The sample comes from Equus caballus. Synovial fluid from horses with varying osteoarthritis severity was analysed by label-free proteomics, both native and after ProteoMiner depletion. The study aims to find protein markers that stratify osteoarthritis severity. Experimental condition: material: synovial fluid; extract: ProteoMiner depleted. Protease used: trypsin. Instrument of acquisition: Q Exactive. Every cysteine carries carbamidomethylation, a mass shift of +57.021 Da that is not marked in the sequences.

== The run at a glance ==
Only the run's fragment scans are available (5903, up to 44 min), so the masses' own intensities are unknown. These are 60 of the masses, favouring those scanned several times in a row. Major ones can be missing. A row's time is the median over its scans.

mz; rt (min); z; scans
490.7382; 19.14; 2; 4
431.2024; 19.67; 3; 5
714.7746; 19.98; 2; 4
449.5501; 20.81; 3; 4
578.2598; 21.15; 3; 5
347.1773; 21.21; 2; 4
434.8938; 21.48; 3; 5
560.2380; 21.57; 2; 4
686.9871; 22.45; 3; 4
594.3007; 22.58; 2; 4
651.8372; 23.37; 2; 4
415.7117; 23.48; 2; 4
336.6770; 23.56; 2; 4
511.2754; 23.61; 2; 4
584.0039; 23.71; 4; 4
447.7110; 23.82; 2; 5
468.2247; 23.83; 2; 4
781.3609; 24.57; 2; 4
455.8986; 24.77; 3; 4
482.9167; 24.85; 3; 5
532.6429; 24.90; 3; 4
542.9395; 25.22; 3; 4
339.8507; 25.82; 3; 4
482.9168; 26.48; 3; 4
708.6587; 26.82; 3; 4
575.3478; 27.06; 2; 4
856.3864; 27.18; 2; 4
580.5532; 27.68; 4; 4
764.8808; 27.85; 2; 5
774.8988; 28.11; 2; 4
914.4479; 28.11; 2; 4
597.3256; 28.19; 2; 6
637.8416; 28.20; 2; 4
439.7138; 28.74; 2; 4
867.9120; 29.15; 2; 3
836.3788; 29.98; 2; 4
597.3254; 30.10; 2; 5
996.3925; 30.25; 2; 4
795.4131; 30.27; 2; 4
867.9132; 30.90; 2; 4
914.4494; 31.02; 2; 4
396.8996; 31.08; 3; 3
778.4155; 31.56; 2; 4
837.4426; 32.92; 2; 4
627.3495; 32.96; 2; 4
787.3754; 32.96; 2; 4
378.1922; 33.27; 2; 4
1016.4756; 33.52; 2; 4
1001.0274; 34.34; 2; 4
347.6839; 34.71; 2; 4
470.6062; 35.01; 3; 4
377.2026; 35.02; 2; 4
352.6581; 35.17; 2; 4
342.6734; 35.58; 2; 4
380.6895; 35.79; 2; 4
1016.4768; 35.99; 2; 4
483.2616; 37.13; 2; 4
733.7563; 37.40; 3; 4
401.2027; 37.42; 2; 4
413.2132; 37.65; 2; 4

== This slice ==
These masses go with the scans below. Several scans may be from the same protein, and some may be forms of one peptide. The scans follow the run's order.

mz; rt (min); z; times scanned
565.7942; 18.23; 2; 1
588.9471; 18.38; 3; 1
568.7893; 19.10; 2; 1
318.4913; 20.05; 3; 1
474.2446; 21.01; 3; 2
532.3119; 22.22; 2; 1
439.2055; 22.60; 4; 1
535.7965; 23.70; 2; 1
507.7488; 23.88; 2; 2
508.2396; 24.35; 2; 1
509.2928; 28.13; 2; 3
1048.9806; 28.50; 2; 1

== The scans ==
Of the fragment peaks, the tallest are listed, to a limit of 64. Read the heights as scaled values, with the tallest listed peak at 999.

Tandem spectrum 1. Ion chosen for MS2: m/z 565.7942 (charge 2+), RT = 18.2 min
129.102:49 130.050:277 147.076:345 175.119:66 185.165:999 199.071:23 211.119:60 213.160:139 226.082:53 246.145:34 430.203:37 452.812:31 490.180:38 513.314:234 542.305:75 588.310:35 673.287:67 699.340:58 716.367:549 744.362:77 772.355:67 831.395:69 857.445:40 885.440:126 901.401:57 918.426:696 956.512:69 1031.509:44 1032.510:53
Peaks accounted for: 147.076 y1 | 246.145 y2 | 716.367 y6 | 831.395 y7 | 918.426 y8 | 1031.509 y9 | 213.160 b2 | 885.440 b8 | 130.050 y1-NH3 | 699.340 y6-NH3 | 901.401 y8-NH3 | 185.165 a2 | 857.445 a8 | 430.203 internal SDAR | 1032.510 y9 iso1
Putative peptide: VISDARENVQ
Reliability: 0.99
Protein: a variant or close relative of Serum amyloid A protein (LOC102150143, F6ZPQ6)

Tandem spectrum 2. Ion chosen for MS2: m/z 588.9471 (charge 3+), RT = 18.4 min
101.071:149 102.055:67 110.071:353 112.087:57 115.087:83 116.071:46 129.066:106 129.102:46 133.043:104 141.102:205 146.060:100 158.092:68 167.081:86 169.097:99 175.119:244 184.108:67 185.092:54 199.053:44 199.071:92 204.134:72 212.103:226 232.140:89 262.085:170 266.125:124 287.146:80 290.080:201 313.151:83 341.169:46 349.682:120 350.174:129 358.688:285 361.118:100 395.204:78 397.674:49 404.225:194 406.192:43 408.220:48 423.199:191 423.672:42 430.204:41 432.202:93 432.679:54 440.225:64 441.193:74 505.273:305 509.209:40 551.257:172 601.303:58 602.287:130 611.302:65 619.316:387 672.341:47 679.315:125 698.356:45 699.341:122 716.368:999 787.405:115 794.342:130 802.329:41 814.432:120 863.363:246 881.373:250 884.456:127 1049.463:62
Peaks accounted for: 175.119 y1 | 404.225 y4 | 505.273 y5 | 619.316 y6 | 716.368 y7 | 358.688 y7^2 | 787.405 y8 | 884.456 y9 | 423.199 b4 | 212.103 b4^2 | 551.257 b5 | 679.315 b6 | 794.342 b7 | 397.674 b7^2 | 881.373 b8 | 441.193 b8^2 | 1049.463 b10 | 158.092 y1-NH3 | 601.303 y6-H2O | 602.287 y6-NH3 | 698.356 y7-H2O | 699.341 y7-NH3 | 349.682 y7-H2O^2 | 350.174 y7-NH3^2 | 863.363 b8-H2O | 432.679 b8-NH3^2 | 395.204 a4 | 141.102 internal PA-CO | 167.081 internal SP-H2O | 169.097 internal PA | 185.092 internal SP | 266.125 internal HQ | 313.151 internal PNT | 509.209 internal HQQD | 101.071 imm(Q) | 110.071 imm(H) | 112.087 imm(R-NH3)
Putative peptide: DGLHQQDSPAPNTGTAR
Reliability: 0.99
Protein: Complement C5 (C5, A0A9L0RMF3)

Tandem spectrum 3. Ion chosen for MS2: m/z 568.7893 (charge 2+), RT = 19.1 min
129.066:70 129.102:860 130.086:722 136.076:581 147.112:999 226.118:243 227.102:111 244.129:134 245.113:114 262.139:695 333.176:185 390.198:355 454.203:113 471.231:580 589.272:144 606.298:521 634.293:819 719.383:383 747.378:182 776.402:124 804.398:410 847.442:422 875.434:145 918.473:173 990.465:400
Peaks accounted for: 147.112 y1 | 262.139 y2 | 333.176 y3 | 390.198 y4 | 471.231 b4 | 634.293 b5 | 747.378 b6 | 804.398 b7 | 875.434 b8 | 990.465 b9 | 129.102 y1-H2O | 130.086 y1-NH3 | 244.129 y2-H2O | 245.113 y2-NH3 | 454.203 b4-NH3 | 606.298 a5 | 719.383 a6 | 776.402 a7 | 847.442 a8 | 129.066 internal GA | 136.076 imm(Y)
Putative peptide: REANYIGADK
Reliability: 0.99
Protein: Serum amyloid A protein (LOC102150143, F6ZPQ6)

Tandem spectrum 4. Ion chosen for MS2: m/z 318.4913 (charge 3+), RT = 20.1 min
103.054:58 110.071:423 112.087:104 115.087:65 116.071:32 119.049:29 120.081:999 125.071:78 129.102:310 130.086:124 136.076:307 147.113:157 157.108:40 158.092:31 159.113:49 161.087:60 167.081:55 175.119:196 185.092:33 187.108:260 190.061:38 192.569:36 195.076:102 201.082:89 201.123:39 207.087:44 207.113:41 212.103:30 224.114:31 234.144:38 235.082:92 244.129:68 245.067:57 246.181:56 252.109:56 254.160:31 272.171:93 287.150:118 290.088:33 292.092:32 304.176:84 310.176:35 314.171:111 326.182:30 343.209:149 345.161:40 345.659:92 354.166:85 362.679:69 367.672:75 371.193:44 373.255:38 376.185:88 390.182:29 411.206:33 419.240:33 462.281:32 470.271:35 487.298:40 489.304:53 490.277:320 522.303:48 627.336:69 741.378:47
Peaks accounted for: 187.108 y2 | 343.209 y3 | 490.277 y4 | 627.336 y5 | 314.171 y5^2 | 741.378 y6 | 371.193 y6^2 | 326.182 y3-NH3 | 362.679 y6-NH3^2 | 411.206 y7-NH3^2 | 195.076 b2-H2O | 185.092 a2 | 212.103 internal PN | 224.114 internal NH-CO | 252.109 internal NH | 254.160 internal RP | 304.176 internal FR | 110.071 imm(H) | 112.087 imm(R-NH3) | 120.081 imm(F)
Putative peptide: DPNHFRPA
Reliability: 0.99
Protein: Serum amyloid A protein (LOC102150143, F6ZPQ6)

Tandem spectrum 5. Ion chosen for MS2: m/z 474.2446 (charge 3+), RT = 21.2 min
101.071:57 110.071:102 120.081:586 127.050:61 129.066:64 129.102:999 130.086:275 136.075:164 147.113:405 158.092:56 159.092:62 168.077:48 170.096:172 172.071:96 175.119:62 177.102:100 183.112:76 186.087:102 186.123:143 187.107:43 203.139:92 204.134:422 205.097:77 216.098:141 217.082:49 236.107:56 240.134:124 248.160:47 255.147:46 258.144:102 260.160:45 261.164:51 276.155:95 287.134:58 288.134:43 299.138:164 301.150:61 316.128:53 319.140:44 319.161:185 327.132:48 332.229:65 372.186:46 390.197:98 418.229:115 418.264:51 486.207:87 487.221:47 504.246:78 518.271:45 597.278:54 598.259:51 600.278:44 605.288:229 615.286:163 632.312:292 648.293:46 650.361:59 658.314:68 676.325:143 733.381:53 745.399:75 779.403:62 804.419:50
Peaks accounted for: 147.113 y1 | 204.134 y2 | 319.161 y3 | 390.197 y4 | 605.288 y6 | 676.325 y7 | 518.271 b5 | 632.312 b6 | 745.399 b7 | 129.102 y1-H2O | 130.086 y1-NH3 | 186.123 y2-H2O | 187.107 y2-NH3 | 301.150 y3-H2O | 372.186 y4-H2O | 658.314 y7-H2O | 240.134 b2-NH3 | 120.081 b2-H2O^2 | 615.286 b6-NH3 | 158.092 internal QG-CO | 172.071 internal GN | 177.102 internal GF-CO | 186.087 internal QG | 205.097 internal GF | 216.098 internal TN | 287.134 internal ATN | 319.140 internal FGN | 101.071 imm(Q)
Putative peptide: KQGFGNIATNADGK
Reliability: 0.99
Protein: Fibrinogen beta chain (FGB, F6PH38)

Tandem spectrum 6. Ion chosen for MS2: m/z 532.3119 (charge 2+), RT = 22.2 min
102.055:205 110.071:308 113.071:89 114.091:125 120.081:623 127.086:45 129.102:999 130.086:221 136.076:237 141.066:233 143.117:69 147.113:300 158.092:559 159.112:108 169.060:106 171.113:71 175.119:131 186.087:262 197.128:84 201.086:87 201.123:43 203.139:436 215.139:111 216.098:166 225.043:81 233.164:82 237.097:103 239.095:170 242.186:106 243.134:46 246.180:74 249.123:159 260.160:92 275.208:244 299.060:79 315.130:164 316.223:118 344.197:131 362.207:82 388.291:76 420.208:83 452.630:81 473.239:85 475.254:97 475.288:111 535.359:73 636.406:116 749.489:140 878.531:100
Peaks accounted for: 147.113 y1 | 275.208 y2 | 388.291 y3 | 535.359 y4 | 636.406 y5 | 749.489 y6 | 878.531 y7 | 475.288 y8^2 | 186.087 b2 | 315.130 b3 | 129.102 y1-H2O | 130.086 y1-NH3 | 169.060 b2-NH3 | 158.092 a2 | 344.197 internal ITF-H2O | 362.207 internal ITF | 102.055 imm(E) | 120.081 imm(F)
Putative peptide: NAEITFIKK
Reliability: 0.99
Protein: Complement C5 (C5, A0A9L0RMF3)

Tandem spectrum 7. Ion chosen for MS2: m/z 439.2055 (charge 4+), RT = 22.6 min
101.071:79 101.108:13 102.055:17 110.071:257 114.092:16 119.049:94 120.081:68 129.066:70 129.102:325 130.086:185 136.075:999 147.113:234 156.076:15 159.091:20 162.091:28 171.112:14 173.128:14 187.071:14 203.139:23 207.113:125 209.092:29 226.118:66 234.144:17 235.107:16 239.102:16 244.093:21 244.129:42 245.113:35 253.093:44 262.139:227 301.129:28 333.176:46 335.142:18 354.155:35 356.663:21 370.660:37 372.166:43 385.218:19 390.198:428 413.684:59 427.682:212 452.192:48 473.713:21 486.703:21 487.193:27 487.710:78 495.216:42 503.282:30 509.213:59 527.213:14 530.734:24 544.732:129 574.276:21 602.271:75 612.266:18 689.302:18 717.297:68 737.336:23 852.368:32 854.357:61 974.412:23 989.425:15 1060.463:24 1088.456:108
Compared with scan 3, the neutral mass is about 617.23 Da heavier. Shared peaks include that scan's y1, y2, y3 and y4. Shifted by that mass: that scan's b4 to 1088.456 (b9 here).
Peaks accounted for: 147.113 y1 | 262.139 y2 | 333.176 y3 | 390.198 y4 | 503.282 y5 | 235.107 b2 | 372.166 b3 | 487.193 b4 | 452.192 b7^2 | 974.412 b8 | 487.710 b8^2 | 1088.456 b9 | 544.732 b9^2 | 129.102 y1-H2O | 130.086 y1-NH3 | 244.129 y2-H2O | 245.113 y2-NH3 | 354.155 b3-H2O | 207.113 a2 | 1060.463 a9 | 101.071 internal GA-CO | 129.066 internal GA | 171.112 internal IG | 187.071 internal AD | 244.093 internal GAD | 253.093 internal HD | 301.129 internal YH | 101.108 imm(K) | 102.055 imm(E) | 110.071 imm(H) | 136.075 imm(Y)
Putative peptide: AYHDMREANYIGADK
Reliability: 0.99
Protein: Serum amyloid A protein (LOC102150143, F6ZPQ6)

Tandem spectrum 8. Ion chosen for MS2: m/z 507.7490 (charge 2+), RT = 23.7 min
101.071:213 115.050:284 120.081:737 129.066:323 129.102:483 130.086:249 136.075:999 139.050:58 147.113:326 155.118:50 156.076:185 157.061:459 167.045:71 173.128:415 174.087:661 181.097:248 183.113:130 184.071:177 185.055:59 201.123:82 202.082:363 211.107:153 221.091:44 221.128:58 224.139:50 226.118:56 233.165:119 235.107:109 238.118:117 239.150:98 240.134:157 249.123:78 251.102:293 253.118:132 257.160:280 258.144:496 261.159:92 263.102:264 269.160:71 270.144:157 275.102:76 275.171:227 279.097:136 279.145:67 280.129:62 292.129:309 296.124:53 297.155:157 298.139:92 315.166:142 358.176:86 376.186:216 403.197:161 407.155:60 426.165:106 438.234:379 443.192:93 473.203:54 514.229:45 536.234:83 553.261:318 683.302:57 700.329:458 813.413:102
Peaks accounted for: 147.113 y1 | 275.171 y2 | 438.234 y3 | 553.261 y4 | 700.329 y5 | 813.413 y6 | 202.082 b2 | 315.166 b3 | 129.102 y1-H2O | 130.086 y1-NH3 | 257.160 y2-H2O | 258.144 y2-NH3 | 536.234 y4-NH3 | 683.302 y5-NH3 | 184.071 b2-H2O | 185.055 b2-NH3 | 297.155 b3-H2O | 298.139 b3-NH3 | 174.087 a2 | 173.128 internal SL-CO | 183.113 internal SL-H2O | 201.123 internal SL | 233.165 internal LF-CO | 235.107 internal FD-CO | 251.102 internal DY-CO | 261.159 internal LF | 263.102 internal FD | 279.097 internal DY | 292.129 internal YQ | 376.186 internal LFD | 407.155 internal DYQ | 426.165 internal FDY | 101.071 imm(Q) | 120.081 imm(F) | 136.075 imm(Y)
Putative peptide: NSLFDYQK
Reliability: 0.99
Protein: Fibrinogen alpha chain (FGA, A0A3Q2HTG2)

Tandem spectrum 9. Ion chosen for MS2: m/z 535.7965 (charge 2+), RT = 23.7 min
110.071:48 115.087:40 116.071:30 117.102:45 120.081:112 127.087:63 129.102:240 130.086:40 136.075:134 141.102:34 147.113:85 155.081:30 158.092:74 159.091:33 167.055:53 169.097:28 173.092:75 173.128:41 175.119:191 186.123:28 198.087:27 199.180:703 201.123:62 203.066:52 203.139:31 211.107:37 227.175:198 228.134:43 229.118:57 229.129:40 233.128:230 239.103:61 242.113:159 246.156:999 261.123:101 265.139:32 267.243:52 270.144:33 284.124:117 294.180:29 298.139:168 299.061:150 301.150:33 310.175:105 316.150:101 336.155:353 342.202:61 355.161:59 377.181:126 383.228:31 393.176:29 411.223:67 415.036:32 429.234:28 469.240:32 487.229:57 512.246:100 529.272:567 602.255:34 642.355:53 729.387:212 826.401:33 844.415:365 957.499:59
Peaks accounted for: 175.119 y1 | 246.156 y2 | 529.272 y5 | 265.139 y5^2 | 642.355 y6 | 729.387 y7 | 844.415 y8 | 957.499 y9 | 227.175 b2 | 342.202 b3 | 429.234 b4 | 158.092 y1-NH3 | 229.129 y2-NH3 | 512.246 y5-NH3 | 826.401 y8-H2O | 411.223 b4-H2O | 199.180 a2 | 141.102 internal PA-CO | 169.097 internal PA | 173.128 internal SL-CO | 201.123 internal SL | 203.066 internal DS | 229.118 internal LD | 284.124 internal PAD | 298.139 internal LDS-H2O | 316.150 internal LDS | 355.161 internal PADA
Putative peptide: LLDSLPADAR
Reliability: 0.99
Protein: Serpin family G member 1 (SERPING1, F7CZW9)

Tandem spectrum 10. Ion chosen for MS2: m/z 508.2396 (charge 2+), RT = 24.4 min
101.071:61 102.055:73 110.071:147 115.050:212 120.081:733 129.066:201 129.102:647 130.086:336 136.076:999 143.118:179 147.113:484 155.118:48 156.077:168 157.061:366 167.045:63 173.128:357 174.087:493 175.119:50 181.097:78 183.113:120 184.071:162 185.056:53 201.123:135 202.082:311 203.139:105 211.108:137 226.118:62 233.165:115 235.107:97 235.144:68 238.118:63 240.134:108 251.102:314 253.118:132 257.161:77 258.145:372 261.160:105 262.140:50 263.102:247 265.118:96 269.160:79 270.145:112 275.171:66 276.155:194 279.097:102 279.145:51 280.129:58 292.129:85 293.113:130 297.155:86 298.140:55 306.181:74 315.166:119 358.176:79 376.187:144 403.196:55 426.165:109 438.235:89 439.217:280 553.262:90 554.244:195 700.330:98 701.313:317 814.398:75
Compared with scan 8, this peptide measures about 0.98 Da heavier. Recurring here: that scan's b2, b3 and y1. Shifted by that mass: scan 8's y2 to 276.155, y3 to 439.217, y4 to 554.244, y5 to 701.313, y6 to 814.398.
Peaks accounted for: 147.113 y1 | 276.155 y2 | 439.217 y3 | 554.244 y4 | 701.313 y5 | 814.398 y6 | 202.082 b2 | 315.166 b3 | 129.102 y1-H2O | 130.086 y1-NH3 | 258.145 y2-H2O | 184.071 b2-H2O | 185.056 b2-NH3 | 297.155 b3-H2O | 298.140 b3-NH3 | 174.087 a2 | 173.128 internal SL-CO | 183.113 internal SL-H2O | 201.123 internal SL | 233.165 internal LF-CO | 235.107 internal FD-CO | 251.102 internal DY-CO | 261.160 internal LF | 263.102 internal FD | 265.118 internal YQ[Deamidated]-CO | 279.097 internal DY | 293.113 internal YQ[Deamidated] | 376.187 internal LFD | 426.165 internal FDY | 120.081 imm(F) | 136.076 imm(Y)
Putative peptide: NSLFDYQ[Deamidated]K
Reliability: 0.80
Runners-up: something else 0.20
Protein: Fibrinogen alpha chain (FGA, A0A3Q2HTG2), if the peptide is right

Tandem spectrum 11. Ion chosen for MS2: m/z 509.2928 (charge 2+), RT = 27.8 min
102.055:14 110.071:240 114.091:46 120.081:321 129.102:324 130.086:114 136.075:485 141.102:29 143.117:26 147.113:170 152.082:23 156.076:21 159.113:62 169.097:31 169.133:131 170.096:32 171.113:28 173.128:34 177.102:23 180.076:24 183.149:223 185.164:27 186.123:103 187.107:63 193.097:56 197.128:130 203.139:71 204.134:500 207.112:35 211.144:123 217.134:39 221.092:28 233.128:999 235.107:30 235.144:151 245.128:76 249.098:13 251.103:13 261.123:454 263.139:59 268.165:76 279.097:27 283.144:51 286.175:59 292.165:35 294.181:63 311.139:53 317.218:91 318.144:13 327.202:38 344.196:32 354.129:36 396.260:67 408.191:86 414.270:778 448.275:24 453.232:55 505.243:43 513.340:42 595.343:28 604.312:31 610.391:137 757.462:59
Peaks accounted for: 147.113 y1 | 204.134 y2 | 317.218 y3 | 414.270 y4 | 513.340 y5 | 610.391 y6 | 757.462 y7 | 261.123 b2 | 408.191 b3 | 505.243 b4 | 604.312 b5 | 129.102 y1-H2O | 130.086 y1-NH3 | 186.123 y2-H2O | 187.107 y2-NH3 | 396.260 y4-H2O | 233.128 a2 | 143.117 internal IG-CO | 169.133 internal PV-CO | 171.113 internal IG | 183.149 internal PI-CO | 197.128 internal PV | 211.144 internal PI | 217.134 internal FP-CO | 245.128 internal FP | 268.165 internal PIG | 283.144 internal YF-CO | 294.181 internal PVP | 311.139 internal YF | 344.196 internal FPV | 120.081 imm(F) | 136.075 imm(Y)
Putative peptide: PYFPVPIGK
Reliability: 0.99
Protein: Complement factor H (CFH, F7E3H8)

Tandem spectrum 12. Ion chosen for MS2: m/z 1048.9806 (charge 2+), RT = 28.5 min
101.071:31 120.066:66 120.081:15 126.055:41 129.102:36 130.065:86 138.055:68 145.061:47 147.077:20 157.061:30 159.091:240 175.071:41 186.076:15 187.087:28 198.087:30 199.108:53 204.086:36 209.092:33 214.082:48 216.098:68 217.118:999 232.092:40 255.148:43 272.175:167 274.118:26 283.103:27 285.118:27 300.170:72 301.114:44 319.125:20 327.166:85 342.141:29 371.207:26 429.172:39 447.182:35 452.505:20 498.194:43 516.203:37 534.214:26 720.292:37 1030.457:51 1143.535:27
Peaks accounted for: 120.066 y1 | 217.118 y2 | 300.170 b2 | 371.207 b3 | 199.108 y2-H2O | 327.166 y3-H2O | 1030.457 b12-H2O | 1143.535 b13-H2O | 272.175 a2 | 145.061 internal GS | 147.077 internal SS-CO | 157.061 internal SS-H2O | 175.071 internal SS | 198.087 internal SQ-H2O | 214.082 internal GSS-H2O | 216.098 internal SQ | 232.092 internal GSS | 274.118 internal WS | 319.125 internal SSGS | 101.071 imm(Q) | 159.091 imm(W)
Putative peptide: WIAGSSGTGSGSIWSSGSSQPT
Reliability: 0.60
Runners-up: something else 0.40
Protein: Fibrinogen alpha chain (FGA, A0A3Q2HTG2), if the peptide is right

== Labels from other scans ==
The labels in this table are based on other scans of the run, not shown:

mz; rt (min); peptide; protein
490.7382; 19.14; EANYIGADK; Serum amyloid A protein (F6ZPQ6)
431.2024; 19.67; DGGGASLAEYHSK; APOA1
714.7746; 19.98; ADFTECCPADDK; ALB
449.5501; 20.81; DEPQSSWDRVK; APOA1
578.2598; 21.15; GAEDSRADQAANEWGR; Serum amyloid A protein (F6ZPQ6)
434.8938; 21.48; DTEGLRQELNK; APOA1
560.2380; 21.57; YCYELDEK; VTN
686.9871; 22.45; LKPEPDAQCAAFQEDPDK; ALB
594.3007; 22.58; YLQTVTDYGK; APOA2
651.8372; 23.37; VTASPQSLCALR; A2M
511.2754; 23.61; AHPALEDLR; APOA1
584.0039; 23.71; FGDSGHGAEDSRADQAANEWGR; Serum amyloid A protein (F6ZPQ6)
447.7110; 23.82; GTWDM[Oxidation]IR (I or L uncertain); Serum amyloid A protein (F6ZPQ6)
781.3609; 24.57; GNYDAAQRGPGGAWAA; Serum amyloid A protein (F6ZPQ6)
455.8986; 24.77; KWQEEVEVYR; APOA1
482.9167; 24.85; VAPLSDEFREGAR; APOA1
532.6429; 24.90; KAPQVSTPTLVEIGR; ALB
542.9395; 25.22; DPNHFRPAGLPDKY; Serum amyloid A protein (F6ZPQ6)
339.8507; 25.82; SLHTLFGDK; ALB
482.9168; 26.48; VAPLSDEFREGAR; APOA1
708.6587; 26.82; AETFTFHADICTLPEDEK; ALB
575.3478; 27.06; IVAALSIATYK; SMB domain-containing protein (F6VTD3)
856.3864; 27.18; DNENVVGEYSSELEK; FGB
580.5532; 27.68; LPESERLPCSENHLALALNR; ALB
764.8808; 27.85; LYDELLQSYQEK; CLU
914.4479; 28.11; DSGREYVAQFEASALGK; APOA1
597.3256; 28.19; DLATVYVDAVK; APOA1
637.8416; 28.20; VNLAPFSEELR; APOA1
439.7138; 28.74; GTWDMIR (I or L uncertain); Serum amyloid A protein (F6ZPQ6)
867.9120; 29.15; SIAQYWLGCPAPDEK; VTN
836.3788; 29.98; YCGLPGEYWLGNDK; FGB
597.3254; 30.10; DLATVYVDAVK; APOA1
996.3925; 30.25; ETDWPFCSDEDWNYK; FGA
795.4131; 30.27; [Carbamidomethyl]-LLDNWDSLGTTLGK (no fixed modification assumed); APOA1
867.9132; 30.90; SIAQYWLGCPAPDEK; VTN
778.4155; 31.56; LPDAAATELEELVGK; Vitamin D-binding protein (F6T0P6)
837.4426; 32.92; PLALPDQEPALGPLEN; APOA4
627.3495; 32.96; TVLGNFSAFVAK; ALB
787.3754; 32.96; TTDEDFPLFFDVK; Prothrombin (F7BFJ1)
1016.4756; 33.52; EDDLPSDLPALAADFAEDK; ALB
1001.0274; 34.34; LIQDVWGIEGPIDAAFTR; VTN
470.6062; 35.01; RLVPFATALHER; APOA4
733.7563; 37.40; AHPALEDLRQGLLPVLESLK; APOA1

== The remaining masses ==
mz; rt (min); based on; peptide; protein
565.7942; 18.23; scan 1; VISDARENVQ; a variant or close relative of Serum amyloid A protein (F6ZPQ6)
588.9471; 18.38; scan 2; DGLHQQDSPAPNTGTAR; Complement C5 (A0A9L0RMF3)
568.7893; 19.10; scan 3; REANYIGADK; Serum amyloid A protein (F6ZPQ6)
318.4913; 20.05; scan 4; DPNHFRPA; Serum amyloid A protein (F6ZPQ6)
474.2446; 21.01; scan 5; KQGFGNIATNADGK; FGB
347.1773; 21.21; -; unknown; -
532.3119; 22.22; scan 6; NAEITFIKK; Complement C5 (A0A9L0RMF3)
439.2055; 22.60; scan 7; AYHDMREANYIGADK; Serum amyloid A protein (F6ZPQ6)
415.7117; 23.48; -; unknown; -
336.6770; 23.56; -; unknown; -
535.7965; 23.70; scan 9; LLDSLPADAR; SERPING1
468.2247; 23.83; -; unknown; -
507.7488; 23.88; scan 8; NSLFDYQK; FGA
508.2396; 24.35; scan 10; NSLFDYQ[Deamidated]K (uncertain); FGA, if the peptide is right
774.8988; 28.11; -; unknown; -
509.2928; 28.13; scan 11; PYFPVPIGK; CFH
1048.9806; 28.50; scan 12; WIAGSSGTGSGSIWSSGSSQPT (uncertain); FGA, if the peptide is right
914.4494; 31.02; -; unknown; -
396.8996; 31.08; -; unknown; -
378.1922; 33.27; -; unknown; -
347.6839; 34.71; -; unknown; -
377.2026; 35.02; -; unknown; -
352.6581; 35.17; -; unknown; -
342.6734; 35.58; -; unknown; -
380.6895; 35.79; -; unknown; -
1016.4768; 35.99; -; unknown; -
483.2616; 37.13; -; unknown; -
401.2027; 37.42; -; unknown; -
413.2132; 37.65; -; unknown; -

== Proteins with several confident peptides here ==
- Scans 1, 3, 4 and 7: 4 peptides of Serum amyloid A protein (LOC102150143, F6ZPQ6) or of its close relatives.
- Scans 2 and 6: 2 peptides of Complement C5 (C5, A0A9L0RMF3). These scans cover residues 1230-1246 and 1595-1603 of its 1679 residues.